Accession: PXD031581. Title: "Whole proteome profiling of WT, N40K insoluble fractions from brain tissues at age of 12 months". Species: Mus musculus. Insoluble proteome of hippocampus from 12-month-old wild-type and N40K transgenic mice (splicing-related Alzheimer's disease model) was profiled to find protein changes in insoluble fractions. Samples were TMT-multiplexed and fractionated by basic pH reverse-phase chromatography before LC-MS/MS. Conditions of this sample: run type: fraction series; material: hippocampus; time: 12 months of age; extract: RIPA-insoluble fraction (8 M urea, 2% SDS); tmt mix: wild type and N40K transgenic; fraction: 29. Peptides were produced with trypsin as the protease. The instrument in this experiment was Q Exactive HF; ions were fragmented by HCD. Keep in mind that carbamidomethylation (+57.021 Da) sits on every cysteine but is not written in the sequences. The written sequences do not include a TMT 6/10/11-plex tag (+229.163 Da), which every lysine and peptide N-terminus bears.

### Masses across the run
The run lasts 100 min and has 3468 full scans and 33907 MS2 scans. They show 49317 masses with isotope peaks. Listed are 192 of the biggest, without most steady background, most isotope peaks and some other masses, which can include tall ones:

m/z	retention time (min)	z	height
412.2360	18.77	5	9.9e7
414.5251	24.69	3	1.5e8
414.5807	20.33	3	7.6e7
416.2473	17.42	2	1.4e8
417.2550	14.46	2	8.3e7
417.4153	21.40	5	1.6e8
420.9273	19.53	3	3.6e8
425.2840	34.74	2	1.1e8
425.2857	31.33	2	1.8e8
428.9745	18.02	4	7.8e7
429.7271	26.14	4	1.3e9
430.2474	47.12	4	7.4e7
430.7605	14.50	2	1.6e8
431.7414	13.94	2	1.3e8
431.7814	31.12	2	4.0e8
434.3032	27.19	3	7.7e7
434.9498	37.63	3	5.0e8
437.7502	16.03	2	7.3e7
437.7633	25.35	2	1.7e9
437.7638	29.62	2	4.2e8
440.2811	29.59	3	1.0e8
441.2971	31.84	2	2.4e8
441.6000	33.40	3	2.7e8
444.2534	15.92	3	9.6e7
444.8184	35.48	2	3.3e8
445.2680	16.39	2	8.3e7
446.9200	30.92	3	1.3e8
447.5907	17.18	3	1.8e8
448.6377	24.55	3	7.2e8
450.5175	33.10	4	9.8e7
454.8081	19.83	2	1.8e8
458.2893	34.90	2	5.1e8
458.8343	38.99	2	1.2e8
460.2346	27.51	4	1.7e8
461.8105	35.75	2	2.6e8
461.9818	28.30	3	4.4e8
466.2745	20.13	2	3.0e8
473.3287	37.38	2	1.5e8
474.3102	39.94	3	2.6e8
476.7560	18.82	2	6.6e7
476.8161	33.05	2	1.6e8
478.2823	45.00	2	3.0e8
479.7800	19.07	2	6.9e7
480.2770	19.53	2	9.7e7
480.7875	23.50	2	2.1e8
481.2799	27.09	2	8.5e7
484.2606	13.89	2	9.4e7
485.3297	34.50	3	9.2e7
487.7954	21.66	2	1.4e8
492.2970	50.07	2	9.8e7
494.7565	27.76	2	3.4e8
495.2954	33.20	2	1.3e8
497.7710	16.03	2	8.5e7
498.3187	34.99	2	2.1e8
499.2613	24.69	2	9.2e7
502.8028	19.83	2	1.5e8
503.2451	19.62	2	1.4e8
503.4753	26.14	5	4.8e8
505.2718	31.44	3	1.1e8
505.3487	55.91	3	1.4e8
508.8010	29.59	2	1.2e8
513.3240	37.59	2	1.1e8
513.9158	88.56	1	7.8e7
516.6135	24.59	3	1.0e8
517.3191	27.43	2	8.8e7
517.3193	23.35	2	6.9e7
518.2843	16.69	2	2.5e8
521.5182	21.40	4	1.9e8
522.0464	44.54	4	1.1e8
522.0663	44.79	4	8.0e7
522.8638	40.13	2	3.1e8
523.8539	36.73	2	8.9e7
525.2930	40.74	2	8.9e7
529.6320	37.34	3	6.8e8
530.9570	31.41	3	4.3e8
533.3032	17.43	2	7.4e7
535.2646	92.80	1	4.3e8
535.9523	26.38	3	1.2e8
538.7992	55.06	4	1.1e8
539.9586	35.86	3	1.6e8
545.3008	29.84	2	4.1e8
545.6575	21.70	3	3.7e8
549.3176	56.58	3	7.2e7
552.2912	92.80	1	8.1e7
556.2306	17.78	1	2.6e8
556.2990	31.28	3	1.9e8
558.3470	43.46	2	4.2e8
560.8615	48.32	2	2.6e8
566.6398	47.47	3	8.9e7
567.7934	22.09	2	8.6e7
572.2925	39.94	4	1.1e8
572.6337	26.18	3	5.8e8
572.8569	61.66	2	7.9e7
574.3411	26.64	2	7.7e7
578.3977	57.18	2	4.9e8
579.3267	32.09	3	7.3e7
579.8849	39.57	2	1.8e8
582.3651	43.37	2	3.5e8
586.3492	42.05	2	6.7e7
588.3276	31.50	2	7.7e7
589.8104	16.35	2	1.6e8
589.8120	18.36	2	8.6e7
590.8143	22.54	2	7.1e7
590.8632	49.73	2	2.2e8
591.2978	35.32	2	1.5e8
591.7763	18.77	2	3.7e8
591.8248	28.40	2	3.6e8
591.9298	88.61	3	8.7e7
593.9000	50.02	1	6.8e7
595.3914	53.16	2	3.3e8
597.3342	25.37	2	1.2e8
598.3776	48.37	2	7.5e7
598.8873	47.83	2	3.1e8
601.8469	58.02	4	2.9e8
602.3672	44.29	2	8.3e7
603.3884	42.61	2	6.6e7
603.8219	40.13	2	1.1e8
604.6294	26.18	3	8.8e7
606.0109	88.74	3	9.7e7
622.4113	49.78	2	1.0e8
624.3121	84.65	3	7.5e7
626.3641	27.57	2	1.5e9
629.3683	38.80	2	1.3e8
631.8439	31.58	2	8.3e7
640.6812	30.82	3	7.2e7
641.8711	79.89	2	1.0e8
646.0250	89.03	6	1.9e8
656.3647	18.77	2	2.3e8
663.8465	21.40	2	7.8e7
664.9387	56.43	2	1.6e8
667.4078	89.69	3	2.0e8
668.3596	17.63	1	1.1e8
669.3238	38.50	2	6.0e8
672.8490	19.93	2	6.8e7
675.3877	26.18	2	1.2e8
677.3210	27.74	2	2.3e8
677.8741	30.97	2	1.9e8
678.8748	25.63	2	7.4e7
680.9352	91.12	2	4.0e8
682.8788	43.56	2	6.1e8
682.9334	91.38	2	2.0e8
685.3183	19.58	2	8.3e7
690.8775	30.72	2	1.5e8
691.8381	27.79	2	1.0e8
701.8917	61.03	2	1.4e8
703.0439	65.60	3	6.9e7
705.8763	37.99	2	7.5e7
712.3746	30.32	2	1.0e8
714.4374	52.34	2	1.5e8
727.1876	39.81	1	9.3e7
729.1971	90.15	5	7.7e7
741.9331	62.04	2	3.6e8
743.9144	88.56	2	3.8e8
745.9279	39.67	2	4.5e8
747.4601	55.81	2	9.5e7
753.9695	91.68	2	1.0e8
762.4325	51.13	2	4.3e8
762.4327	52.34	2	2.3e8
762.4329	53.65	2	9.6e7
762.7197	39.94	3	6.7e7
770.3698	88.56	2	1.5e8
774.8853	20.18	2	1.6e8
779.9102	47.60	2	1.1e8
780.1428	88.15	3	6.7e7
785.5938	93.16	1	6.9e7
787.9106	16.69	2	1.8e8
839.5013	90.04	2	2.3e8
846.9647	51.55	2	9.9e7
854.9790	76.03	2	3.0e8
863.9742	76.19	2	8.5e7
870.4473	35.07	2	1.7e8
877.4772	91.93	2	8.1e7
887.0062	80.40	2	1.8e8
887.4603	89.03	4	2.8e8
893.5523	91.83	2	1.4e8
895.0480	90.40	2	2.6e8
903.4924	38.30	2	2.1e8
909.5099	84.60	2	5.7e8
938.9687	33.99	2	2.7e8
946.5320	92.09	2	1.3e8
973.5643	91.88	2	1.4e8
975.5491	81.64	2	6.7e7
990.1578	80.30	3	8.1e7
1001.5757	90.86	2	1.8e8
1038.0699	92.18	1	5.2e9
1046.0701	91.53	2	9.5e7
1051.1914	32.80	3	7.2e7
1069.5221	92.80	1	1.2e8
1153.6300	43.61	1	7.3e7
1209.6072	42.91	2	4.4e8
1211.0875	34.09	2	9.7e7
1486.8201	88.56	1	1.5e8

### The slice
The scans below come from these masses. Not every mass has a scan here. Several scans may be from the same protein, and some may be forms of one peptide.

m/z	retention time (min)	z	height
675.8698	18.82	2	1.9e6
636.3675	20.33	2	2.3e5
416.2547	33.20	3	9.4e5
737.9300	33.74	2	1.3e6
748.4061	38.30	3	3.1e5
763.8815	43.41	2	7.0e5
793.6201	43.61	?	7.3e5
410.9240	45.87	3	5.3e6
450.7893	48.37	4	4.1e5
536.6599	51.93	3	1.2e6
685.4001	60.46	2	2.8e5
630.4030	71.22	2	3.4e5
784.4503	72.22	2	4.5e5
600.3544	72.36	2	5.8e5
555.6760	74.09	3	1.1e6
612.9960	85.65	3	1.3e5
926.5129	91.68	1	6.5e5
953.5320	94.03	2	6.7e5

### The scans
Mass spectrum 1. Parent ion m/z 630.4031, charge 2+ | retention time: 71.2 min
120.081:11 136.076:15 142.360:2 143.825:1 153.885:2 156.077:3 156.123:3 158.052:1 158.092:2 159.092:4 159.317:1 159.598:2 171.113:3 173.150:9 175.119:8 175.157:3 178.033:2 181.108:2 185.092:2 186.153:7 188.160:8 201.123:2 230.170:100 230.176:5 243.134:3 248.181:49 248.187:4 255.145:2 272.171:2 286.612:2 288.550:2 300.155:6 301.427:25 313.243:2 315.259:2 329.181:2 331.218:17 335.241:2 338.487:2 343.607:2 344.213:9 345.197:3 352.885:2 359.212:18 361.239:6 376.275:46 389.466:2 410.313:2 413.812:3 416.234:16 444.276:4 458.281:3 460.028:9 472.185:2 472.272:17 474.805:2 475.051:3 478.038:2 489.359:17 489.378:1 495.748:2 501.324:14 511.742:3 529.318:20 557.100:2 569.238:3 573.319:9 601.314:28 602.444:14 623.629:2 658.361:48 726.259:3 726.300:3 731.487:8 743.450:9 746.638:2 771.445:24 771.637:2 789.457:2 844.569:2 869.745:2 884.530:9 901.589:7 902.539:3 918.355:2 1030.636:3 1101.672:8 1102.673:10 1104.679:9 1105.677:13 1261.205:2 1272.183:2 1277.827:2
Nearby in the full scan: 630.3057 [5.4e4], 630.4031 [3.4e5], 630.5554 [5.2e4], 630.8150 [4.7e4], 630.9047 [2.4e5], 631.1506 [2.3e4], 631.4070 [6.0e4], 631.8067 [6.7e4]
ID: DIAEIIK
Probability: 0.70
Marked peaks: whole tag (230.170), b1 (345.197), y1 (376.275), b2 (458.281), y2 (489.359), a3 (501.324), b3 (529.318), y3 (602.444), b4 (658.361), y4 (731.487), a5 (743.450), b5 (771.445), b6 (884.530)

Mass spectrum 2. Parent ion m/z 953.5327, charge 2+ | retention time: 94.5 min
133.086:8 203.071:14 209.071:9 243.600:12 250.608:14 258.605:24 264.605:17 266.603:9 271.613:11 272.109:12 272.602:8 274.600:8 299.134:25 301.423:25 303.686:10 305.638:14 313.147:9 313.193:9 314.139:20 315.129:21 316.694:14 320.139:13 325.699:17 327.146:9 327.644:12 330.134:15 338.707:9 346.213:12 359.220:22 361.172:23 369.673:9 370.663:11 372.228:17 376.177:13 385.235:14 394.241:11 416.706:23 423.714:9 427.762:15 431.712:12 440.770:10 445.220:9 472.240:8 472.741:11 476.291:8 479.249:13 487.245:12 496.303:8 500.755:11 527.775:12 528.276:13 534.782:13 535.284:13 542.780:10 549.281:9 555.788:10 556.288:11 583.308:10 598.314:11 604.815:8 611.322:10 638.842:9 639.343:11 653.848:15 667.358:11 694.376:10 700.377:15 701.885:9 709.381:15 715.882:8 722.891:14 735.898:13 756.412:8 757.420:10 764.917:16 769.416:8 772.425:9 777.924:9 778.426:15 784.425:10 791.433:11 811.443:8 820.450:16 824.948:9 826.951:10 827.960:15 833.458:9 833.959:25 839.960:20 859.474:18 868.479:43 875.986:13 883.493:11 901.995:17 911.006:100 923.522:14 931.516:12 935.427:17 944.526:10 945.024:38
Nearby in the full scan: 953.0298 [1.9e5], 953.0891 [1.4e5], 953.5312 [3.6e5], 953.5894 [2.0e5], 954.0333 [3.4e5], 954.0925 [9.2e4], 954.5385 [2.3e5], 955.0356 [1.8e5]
ID: unknown

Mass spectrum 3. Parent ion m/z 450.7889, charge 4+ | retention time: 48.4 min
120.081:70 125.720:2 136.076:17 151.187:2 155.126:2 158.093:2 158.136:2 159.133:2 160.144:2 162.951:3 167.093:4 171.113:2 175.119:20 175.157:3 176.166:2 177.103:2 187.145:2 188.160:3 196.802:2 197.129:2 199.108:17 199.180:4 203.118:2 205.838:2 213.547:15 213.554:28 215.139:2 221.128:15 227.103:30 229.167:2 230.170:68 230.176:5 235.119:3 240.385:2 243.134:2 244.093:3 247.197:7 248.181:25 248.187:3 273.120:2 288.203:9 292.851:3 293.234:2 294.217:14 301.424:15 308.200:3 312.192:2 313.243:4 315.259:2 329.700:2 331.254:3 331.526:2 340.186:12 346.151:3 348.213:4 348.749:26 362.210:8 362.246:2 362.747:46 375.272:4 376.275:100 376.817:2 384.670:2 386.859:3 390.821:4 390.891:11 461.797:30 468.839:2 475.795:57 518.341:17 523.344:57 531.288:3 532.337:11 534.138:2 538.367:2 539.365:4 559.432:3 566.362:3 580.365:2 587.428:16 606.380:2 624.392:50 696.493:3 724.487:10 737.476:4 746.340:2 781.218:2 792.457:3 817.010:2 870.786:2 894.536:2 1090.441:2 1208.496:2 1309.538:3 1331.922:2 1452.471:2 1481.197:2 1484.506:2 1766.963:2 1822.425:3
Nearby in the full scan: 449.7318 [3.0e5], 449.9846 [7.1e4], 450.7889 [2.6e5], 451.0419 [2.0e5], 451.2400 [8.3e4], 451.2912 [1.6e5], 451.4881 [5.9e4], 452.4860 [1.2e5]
ID: KHPELITFK
Probability: 0.99
Marked peaks: imm. F (120.081), IT-CO internal (187.145), IT-H2O internal (197.129), PE-CO internal (199.108), IT internal (215.139), PE internal (227.103), whole tag (230.170), HP internal (235.119), EL internal (243.134), b1²⁺ (294.217), PEL internal (340.186), ITF internal (362.210), b2²⁺ (362.747), y1 (376.275), b4²⁺ (475.795), y2 (523.344), b5²⁺ (532.337), a1 (559.432), b6-NH3²⁺ (580.365), b1 (587.428), y3-H2O (606.380), y3 (624.392), a2 (696.493), b2 (724.487), y4 (737.476)

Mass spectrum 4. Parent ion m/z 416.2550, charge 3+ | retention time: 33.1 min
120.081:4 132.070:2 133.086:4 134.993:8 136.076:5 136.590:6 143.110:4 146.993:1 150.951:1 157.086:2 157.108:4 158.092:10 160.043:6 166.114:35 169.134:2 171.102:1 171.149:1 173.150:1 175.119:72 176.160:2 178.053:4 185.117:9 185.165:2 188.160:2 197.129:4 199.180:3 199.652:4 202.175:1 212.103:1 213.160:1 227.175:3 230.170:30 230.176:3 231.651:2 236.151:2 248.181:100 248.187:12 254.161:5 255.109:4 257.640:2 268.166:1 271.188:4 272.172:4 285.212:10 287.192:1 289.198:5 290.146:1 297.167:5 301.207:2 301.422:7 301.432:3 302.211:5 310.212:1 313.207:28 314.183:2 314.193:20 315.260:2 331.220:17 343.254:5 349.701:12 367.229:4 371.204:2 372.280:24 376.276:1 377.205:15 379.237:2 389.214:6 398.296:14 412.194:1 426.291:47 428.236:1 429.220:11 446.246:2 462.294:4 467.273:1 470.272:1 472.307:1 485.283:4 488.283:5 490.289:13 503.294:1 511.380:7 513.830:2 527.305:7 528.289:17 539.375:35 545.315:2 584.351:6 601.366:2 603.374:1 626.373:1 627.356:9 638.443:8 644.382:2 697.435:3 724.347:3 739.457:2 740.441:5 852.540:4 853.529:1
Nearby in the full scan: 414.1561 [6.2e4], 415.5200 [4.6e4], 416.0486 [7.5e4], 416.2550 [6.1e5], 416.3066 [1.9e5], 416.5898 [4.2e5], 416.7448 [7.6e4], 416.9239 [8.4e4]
ID: M[+15.9949]ILVVDRR
Probability: 0.99
Marked peaks: y1-H2O (157.108), y1-NH3 (158.092), y2²⁺ (166.114), y1 (175.119), whole tag (230.170), y2-H2O (313.207), y5-NH3²⁺ (314.183), y2-NH3 (314.193), y2 (331.220), VDR internal (371.204), b1 (377.205), y6²⁺ (379.237), b2-CH4SO (426.291), y3-H2O (428.236), y3-NH3 (429.220), y3 (446.246), a2 (462.294), VVDR internal (470.272), b2 (490.289), y4-H2O (527.305), y4-NH3 (528.289), b3-CH4SO (539.375), y4 (545.315), b3 (603.374), y5-H2O (626.373), y5-NH3 (627.356), b4-CH4SO (638.443), y5 (644.382), y6-H2O (739.457), y6-NH3 (740.441), y7-H2O (852.540), y7-NH3 (853.529)

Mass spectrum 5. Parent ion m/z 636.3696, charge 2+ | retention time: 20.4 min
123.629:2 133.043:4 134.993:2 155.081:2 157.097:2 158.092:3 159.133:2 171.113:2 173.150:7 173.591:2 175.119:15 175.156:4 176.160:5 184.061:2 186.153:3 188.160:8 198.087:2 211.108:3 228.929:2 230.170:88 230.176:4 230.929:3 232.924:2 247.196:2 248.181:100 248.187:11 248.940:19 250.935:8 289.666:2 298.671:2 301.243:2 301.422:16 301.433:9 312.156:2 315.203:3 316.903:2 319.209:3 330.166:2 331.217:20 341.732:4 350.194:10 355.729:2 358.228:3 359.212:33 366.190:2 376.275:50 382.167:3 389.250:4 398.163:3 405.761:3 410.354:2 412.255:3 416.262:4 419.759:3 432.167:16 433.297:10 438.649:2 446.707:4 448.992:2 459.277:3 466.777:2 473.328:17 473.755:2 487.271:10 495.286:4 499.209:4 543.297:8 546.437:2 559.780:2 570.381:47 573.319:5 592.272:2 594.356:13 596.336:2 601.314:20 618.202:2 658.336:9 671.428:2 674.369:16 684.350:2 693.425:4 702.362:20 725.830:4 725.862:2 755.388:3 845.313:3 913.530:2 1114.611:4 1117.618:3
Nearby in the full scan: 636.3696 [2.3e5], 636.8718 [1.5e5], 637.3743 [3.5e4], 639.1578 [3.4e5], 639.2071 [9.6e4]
ID: EQNTPPK
Probability: 0.98
Marked peaks: whole tag (230.170), a1 (331.217), b1 (359.212), y1 (376.275), a2 (459.277), y2 (473.328), b2 (487.271), y3 (570.381), a3 (573.319), b3 (601.314), y4 (671.428), a4 (674.369), b4-H2O (684.350), b4 (702.362), y6 (913.530)

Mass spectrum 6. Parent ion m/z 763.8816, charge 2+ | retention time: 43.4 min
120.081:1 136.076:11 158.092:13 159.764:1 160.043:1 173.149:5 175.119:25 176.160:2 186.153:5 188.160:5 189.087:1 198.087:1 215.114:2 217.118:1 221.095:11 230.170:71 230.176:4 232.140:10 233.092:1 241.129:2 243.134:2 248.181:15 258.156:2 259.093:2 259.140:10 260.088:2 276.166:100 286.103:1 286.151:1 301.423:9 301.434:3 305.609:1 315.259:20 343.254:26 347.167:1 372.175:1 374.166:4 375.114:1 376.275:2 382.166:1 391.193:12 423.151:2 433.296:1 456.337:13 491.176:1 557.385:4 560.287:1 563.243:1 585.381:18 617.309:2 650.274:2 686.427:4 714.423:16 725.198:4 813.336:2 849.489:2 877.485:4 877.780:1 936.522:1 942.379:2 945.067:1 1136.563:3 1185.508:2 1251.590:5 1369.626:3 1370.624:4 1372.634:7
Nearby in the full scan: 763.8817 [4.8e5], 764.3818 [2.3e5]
ID: LLEEYSGDDTR
Probability: 0.99
Marked peaks: imm. Y (136.076), y1-NH3 (158.092), y1 (175.119), whole tag (230.170), LE internal (243.134), y2-H2O (258.156), EE internal (259.093), y2-NH3 (259.140), SGD internal (260.088), y2 (276.166), a1 (315.259), b1 (343.254), LEE internal (372.175), y3-NH3 (374.166), SGDD internal (375.114), y3 (391.193), YSGD internal (423.151), b2 (456.337), a3 (557.385), y5 (563.243), b3 (585.381), y6 (650.274), a4 (686.427), b4 (714.423), y7 (813.336), a5 (849.489), b5 (877.485), y8 (942.379), b8 (1136.563), b9 (1251.590)

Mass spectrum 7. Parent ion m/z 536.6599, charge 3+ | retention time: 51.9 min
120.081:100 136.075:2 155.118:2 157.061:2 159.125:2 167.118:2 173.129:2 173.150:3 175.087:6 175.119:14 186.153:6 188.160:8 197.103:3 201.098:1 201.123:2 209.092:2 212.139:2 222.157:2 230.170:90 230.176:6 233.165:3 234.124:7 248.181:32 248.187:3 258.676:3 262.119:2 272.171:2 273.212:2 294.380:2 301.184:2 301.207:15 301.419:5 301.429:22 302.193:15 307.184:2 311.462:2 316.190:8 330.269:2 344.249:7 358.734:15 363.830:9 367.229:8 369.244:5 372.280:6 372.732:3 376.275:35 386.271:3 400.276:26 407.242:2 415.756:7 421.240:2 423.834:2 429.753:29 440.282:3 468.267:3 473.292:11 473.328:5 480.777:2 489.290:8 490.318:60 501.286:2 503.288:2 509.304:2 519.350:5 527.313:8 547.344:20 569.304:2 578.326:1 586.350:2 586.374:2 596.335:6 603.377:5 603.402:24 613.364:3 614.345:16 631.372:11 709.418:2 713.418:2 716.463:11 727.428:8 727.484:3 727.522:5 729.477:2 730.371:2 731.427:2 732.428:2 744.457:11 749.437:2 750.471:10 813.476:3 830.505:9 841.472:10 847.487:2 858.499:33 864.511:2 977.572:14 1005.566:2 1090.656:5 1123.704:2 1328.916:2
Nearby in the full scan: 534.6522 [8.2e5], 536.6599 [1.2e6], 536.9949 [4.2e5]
ID: RASSLNFLNK
Probability: 0.99
Marked peaks: imm. F (120.081), SL-CO internal (173.129), SL internal (201.123), whole tag (230.170), NF-CO internal (234.124), NF internal (262.119), b4-H2O²⁺ (307.184), b4²⁺ (316.190), y4-NH3²⁺ (367.229), b5²⁺ (372.732), y1 (376.275), b1 (386.271), b6-NH3²⁺ (421.240), b6²⁺ (429.753), b2-NH3 (440.282), y2-NH3 (473.292), y2 (490.318), b7²⁺ (503.288), b3-NH3 (527.313), y3-NH3 (586.374), a4 (603.377), y3 (603.402), b4-H2O (613.364), b4-NH3 (614.345), b4 (631.372), a5 (716.463), b5-NH3 (727.428), b5 (744.457), y4 (750.471), a6 (830.505), b6-NH3 (841.472), y5-NH3 (847.487), b6 (858.499), y5 (864.511), a7 (977.572), b7 (1005.566)

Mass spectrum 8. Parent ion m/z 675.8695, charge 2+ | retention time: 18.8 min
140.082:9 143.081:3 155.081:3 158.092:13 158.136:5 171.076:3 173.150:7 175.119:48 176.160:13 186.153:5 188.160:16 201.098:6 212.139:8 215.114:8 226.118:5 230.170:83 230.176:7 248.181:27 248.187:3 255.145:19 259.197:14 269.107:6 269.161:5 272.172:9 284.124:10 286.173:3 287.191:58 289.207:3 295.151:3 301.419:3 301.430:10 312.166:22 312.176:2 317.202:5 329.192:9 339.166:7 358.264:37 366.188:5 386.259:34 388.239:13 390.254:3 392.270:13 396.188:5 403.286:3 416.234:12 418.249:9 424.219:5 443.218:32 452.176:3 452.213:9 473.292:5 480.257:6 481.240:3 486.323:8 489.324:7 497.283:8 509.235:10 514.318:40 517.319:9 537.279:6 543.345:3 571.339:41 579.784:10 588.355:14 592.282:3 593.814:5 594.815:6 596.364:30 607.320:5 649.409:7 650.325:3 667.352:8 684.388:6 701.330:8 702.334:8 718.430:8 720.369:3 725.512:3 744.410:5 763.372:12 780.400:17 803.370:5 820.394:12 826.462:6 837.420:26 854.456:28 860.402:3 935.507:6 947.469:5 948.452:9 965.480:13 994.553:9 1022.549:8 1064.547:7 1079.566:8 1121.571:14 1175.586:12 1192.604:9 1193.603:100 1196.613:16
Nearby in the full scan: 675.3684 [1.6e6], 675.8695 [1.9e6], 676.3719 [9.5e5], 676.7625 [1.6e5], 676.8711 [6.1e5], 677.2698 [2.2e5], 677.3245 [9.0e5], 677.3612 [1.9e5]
ID: unassigned

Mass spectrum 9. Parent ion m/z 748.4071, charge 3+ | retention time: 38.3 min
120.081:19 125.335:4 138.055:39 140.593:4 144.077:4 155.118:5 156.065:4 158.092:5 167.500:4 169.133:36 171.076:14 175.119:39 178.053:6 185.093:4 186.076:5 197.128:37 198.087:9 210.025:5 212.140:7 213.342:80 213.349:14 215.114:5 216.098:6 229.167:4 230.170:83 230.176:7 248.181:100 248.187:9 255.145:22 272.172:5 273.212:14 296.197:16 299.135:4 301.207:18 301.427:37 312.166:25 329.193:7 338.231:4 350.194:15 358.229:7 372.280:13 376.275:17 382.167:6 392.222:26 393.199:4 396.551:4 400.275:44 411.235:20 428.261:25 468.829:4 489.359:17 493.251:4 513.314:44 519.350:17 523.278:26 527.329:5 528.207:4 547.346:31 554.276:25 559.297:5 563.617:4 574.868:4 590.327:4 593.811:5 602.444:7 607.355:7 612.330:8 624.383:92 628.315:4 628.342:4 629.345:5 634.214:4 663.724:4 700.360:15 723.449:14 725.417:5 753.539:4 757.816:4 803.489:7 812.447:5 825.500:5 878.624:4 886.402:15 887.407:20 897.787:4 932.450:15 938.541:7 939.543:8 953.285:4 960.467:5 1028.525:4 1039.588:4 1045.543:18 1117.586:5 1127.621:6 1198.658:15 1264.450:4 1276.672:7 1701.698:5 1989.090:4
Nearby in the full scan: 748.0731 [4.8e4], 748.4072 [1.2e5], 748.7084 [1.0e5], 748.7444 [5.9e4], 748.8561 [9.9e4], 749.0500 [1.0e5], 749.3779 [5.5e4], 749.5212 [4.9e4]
ID: ERNLSTDASTNTVPVVGPR selected as M+1
Probability: 0.99
Marked peaks: y1-NH3 (158.092), y1 (175.119), whole tag (230.170), y2-NH3 (255.145), y2 (272.172), VPV internal (296.197), y3-NH3 (312.166), y3 (329.193), y4-NH3 (411.235), y4 (428.261), b7²⁺ (523.278), y5 (527.329), y12-H2O²⁺ (590.327), y6-NH3 (607.355), b3-NH3 (612.330), y6 (624.383), y7 (723.449), b4-NH3 (725.417), b5-NH3 (812.447), y9 (938.541), y9 isotope (939.543), b7-NH3 (1028.525), y10 (1039.588), b7 (1045.543)

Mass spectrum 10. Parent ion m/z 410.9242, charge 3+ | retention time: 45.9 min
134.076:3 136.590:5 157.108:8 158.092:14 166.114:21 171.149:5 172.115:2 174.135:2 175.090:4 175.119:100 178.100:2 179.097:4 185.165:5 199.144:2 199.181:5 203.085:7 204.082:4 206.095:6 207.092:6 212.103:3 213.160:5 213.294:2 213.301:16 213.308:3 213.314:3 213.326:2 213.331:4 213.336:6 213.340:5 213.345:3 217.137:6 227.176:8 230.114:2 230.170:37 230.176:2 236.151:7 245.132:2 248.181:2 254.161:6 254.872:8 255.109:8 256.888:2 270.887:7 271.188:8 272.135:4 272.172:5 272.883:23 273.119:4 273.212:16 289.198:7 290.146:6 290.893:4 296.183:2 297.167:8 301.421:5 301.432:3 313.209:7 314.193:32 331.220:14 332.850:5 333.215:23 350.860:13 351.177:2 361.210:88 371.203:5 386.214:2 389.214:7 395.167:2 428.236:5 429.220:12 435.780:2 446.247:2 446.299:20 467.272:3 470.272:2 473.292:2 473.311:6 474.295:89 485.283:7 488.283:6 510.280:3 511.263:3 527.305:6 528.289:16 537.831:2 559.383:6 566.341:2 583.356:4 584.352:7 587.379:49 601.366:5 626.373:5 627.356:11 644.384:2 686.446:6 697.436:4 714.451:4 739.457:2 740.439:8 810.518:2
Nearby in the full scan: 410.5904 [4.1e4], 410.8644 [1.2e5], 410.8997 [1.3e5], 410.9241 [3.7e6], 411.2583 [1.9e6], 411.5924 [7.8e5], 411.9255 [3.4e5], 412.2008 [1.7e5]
Compared with scan 4, this peptide measures about 15.99 Da lighter. The peaks in common include that scan's y1, y2, y2²⁺, y3 and y5. Shifted by that mass: scan 4's b1 to 361.210, b2 to 474.295, b3 to 587.379.
ID: MILVVDRR
Probability: 0.99
Marked peaks: y1-H2O (157.108), y1-NH3 (158.092), y2²⁺ (166.114), VV-CO internal (171.149), y1 (175.119), LV-CO internal (185.165), VV internal (199.144), IL-CO internal (199.181), LV internal (213.160), IL internal (227.176), whole tag (230.170), DR internal (272.135), y2-H2O (313.209), y2-NH3 (314.193), y2 (331.220), a1 (333.215), b1 (361.210), VDR internal (371.203), y3-H2O (428.236), y3-NH3 (429.220), y7²⁺ (435.780), y3 (446.247), a2 (446.299), VVDR internal (470.272), b2 (474.295), y4-H2O (527.305), y4-NH3 (528.289), a3 (559.383), b3 (587.379), y5-H2O (626.373), y5-NH3 (627.356), y5 (644.384), b4 (686.446), y6-H2O (739.457), y6-NH3 (740.439)

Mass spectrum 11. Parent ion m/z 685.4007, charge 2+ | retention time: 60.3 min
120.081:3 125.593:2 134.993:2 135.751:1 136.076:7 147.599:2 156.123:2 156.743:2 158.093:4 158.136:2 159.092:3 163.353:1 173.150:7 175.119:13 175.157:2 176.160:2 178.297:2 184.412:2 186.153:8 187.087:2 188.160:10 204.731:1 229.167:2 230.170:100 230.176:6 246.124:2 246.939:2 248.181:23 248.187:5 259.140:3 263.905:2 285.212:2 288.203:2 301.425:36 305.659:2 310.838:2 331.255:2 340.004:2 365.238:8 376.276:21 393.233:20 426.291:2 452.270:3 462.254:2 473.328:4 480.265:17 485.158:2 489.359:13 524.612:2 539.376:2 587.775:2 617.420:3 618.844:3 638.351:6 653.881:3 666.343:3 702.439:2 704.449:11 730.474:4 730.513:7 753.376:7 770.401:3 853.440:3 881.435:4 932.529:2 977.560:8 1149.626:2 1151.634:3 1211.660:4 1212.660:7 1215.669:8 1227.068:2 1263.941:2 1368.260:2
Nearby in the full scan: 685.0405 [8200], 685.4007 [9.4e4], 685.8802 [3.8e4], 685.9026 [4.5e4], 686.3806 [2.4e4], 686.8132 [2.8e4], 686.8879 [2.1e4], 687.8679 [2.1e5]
ID: YSWSQLK
Probability: 0.99
Marked peaks: imm. Y (136.076), imm. W (159.092), whole tag (230.170), a1 (365.238), y1 (376.276), b1 (393.233), a2 (452.270), b2-H2O (462.254), b2 (480.265), y2 (489.359), y3 (617.420), a3 (638.351), b3 (666.343), y4 (704.449), b4 (753.376), a5 (853.440), b5 (881.435), y6 (977.560)

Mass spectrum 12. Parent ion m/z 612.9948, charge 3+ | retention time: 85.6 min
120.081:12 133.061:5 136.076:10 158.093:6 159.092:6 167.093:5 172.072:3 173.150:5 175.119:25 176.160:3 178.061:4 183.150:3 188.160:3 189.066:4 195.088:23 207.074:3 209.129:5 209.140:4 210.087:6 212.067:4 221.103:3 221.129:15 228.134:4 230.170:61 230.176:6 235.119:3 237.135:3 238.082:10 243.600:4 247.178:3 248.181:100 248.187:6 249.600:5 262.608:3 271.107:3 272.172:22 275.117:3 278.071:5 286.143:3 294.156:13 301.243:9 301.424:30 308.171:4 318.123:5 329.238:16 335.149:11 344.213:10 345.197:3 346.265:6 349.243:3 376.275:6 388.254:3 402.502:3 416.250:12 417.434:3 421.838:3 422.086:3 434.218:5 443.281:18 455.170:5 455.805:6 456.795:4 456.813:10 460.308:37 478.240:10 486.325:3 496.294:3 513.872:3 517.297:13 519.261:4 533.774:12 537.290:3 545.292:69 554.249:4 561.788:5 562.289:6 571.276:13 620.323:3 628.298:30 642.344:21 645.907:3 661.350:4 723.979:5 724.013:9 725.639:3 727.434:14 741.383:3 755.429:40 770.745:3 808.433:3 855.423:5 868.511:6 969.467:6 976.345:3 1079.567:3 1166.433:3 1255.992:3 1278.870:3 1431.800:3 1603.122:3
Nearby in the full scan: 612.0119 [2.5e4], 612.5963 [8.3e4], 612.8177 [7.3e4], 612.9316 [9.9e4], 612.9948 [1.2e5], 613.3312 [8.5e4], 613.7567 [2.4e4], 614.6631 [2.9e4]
ID: WEPLLNNLGHVCR
Probability: 0.99
Marked peaks: y1-NH3 (158.093), imm. W (159.092), y1 (175.119), whole tag (230.170), y4²⁺ (286.143), GHV internal (294.156), LGH internal (308.171), y2-NH3 (318.123), y2 (335.149), a1 (388.254), b1 (416.250), y3 (434.218), a2 (517.297), b2 (545.292), y4-NH3 (554.249), y4 (571.276), y5 (628.298), b3 (642.344), a4 (727.434), y6 (741.383), b4 (755.429), y7 (855.423), b5 (868.511), y8 (969.467), b7-NH3 (1079.567)

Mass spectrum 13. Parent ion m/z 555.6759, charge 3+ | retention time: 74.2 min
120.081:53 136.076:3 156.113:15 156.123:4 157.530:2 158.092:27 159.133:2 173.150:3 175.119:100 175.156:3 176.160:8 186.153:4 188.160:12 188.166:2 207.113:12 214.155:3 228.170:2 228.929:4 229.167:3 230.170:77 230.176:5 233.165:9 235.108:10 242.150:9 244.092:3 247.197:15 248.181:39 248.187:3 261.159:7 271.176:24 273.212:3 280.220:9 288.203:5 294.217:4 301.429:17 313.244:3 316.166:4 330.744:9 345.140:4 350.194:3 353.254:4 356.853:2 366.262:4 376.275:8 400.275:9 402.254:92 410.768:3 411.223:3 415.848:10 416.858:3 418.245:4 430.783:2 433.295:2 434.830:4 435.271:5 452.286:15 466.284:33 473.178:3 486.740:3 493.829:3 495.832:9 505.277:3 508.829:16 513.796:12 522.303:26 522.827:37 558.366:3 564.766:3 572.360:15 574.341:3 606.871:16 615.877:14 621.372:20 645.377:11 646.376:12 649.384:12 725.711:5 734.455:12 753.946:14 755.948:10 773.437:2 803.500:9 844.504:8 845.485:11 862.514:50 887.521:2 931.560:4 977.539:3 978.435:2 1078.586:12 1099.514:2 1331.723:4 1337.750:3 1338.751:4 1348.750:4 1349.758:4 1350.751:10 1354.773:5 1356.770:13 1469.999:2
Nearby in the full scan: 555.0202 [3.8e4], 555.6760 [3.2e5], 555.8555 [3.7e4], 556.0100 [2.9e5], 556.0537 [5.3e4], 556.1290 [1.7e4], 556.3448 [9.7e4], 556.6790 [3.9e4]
ID: KTDQLVSFLR
Probability: 0.99
Marked peaks: imm. F (120.081), y1-NH3 (158.092), y1 (175.119), SF-CO internal (207.113), QL-CO internal (214.155), whole tag (230.170), FL-CO internal (233.165), SF internal (235.108), QL internal (242.150), DQ internal (244.092), FL internal (261.159), y2-NH3 (271.176), y2 (288.203), b1²⁺ (294.217), TDQ internal (345.140), b3²⁺ (402.254), y3-NH3 (418.245), y3 (435.271), b4²⁺ (466.284), y4-NH3 (505.277), y4 (522.303), b5²⁺ (522.827), b6²⁺ (572.360), b7-H2O²⁺ (606.871), b7²⁺ (615.877), y5 (621.372), y6 (734.455), b3 (803.500), y7-H2O (844.504), y7-NH3 (845.485), y7 (862.514), b4 (931.560), y8 (977.539), y9 (1078.586)

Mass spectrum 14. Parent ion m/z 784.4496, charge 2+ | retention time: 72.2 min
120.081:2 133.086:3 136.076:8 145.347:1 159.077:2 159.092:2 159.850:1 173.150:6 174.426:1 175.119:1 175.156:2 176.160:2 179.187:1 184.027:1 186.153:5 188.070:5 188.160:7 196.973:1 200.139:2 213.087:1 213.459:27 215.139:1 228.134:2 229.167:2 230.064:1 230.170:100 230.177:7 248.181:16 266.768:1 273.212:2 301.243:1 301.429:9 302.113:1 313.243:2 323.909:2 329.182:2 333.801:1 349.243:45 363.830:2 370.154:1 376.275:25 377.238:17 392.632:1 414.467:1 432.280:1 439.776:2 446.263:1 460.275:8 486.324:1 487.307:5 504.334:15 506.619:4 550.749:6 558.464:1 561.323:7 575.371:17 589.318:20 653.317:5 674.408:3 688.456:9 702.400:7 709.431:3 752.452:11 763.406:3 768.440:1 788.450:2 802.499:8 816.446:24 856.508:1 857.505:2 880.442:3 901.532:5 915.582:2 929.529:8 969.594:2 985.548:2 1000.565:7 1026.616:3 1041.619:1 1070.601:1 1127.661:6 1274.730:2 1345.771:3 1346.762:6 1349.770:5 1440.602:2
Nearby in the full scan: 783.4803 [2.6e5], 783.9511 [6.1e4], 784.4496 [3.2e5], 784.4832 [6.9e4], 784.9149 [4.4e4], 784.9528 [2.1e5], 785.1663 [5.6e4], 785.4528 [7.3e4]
ID: FM[+15.9949]ELNLAQK
Probability: 0.99
Marked peaks: imm. F (120.081), whole tag (230.170), a1 (349.243), y1 (376.275), b1 (377.238), b2-CH4SO (460.275), y2-H2O (486.324), y2-NH3 (487.307), y2 (504.334), y3 (575.371), b3-CH4SO (589.318), b3 (653.317), y4 (688.456), b4-CH4SO (702.400), parent-CH4SO²⁺ (752.452), y5 (802.499), b5-CH4SO (816.446), b5 (880.442), y6 (915.582), b6-CH4SO (929.529), b7-CH4SO (1000.565), y7-H2O (1026.616), y8-CH4SO (1127.661)

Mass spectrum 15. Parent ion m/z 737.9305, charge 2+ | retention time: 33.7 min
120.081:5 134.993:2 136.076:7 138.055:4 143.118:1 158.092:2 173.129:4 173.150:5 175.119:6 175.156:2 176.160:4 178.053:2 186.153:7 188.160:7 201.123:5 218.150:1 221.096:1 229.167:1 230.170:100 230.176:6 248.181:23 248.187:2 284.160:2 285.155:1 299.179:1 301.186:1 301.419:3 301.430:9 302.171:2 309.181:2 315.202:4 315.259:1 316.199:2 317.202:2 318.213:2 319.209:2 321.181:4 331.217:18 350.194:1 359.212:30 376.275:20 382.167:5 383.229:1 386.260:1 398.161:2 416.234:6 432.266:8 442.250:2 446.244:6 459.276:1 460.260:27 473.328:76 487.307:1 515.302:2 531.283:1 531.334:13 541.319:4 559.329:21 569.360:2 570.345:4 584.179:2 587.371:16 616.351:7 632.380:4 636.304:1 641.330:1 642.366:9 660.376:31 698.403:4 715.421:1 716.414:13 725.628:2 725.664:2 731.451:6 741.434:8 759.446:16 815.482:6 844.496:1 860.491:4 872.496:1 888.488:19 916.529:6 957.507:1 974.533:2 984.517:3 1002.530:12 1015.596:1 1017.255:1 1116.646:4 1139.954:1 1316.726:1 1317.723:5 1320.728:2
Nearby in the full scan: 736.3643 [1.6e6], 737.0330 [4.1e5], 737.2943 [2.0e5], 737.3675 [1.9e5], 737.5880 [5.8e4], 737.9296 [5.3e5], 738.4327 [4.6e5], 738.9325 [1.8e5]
ID: ETVTVENPK
Probability: 0.99
Marked peaks: TV-CO internal (173.129), TV internal (201.123), whole tag (230.170), TVT-H2O internal (284.160), TVT internal (302.171), a1 (331.217), y4-NH3²⁺ (350.194), b1 (359.212), y1 (376.275), a2 (432.266), b2-H2O (442.250), b2 (460.260), y2 (473.328), a3 (531.334), b3-H2O (541.319), b3 (559.329), y3-H2O (569.360), y3-NH3 (570.345), y3 (587.371), a4 (632.380), b4-H2O (642.366), b4 (660.376), y4-H2O (698.403), y4 (716.414), a5 (731.451), b5-H2O (741.434), b5 (759.446), y5 (815.482), a6 (860.491), b6 (888.488), y6 (916.529), a7 (974.533), b7-H2O (984.517), b7 (1002.530), y7 (1015.596), y8 (1116.646)

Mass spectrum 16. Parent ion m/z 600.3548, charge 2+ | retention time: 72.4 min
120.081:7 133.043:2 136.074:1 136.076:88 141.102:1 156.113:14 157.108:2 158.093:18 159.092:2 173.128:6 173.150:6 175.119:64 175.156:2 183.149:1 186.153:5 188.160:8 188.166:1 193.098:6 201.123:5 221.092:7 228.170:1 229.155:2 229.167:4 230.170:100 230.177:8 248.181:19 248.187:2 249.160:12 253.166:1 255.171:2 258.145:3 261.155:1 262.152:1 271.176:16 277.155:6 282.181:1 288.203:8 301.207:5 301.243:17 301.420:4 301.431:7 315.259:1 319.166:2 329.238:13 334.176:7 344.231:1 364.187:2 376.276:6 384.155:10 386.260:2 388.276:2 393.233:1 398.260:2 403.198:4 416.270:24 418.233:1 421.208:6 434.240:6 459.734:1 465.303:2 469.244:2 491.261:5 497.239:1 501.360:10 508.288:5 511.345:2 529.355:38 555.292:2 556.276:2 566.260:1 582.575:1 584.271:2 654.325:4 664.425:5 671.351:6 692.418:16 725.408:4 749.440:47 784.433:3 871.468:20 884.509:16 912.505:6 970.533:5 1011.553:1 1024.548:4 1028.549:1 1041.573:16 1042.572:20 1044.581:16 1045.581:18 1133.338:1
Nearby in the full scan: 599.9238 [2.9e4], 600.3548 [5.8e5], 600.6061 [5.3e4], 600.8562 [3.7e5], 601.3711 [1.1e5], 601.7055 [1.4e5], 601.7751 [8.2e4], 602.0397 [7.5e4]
ID: VSLYGYLR
Probability: 0.99
Marked peaks: imm. Y (136.076), y1-H2O (157.108), y1-NH3 (158.093), SL-CO internal (173.128), y1 (175.119), YG-CO internal (193.098), SL internal (201.123), YG internal (221.092), whole tag (230.170), LY-CO internal (249.160), y2-NH3 (271.176), LY internal (277.155), y2 (288.203), a1 (301.243), b1 (329.238), LYG internal (334.176), SLY internal (364.187), YGY internal (384.155), a2 (388.276), b2-H2O (398.260), b2 (416.270), SLYG internal (421.208), y3-NH3 (434.240), y4-NH3 (491.261), LYGY internal (497.239), a3 (501.360), y4 (508.288), b3-H2O (511.345), b3 (529.355), y5-NH3 (654.325), a4 (664.425), y5 (671.351), b4 (692.418), b5 (749.440), y6 (784.433), y7 (871.468), a6 (884.509), b6 (912.505)

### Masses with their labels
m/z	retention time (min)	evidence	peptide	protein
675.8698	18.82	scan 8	unlabelled	-
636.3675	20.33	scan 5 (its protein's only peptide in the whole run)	EQNTPPK	Larp4b (rests on one peptide)
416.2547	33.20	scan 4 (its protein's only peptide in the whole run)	M[+15.9949]ILVVDRR	Lama4 (rests on one peptide)
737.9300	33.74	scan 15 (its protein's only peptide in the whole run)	ETVTVENPK	Ctif (rests on one peptide)
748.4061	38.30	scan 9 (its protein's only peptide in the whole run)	ERNLSTDASTNTVPVVGPR selected as M+1	Larp4b (rests on one peptide)
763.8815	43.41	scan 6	LLEEYSGDDTR	Utrn
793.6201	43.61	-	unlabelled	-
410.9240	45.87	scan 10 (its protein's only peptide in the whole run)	MILVVDRR	Lama4 (rests on one peptide)
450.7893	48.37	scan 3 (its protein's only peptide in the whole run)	KHPELITFK	Tbc1d23 (rests on one peptide)
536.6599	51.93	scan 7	RASSLNFLNK	Klc2
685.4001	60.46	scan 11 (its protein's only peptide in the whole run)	YSWSQLK	Dpp8 (rests on one peptide)
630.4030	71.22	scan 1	DIAEIIK (uncertain)	-
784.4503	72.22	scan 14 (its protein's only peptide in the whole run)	FM[+15.9949]ELNLAQK	Vbp1 (rests on one peptide)
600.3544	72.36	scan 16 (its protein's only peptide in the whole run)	VSLYGYLR	Bms1 (rests on one peptide)
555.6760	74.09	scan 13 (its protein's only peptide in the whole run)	KTDQLVSFLR	Ppp6r1 (rests on one peptide)
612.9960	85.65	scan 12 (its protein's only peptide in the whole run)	WEPLLNNLGHVCR	Cdc16 (rests on one peptide)
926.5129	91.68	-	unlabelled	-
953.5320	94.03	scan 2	unlabelled	-

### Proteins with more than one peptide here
- Scans 5 and 9: 2 peptides of La-related protein 4B (Larp4b, Q6A0A2). These scans cover residues 566-584 and 732-738 of its 741 residues.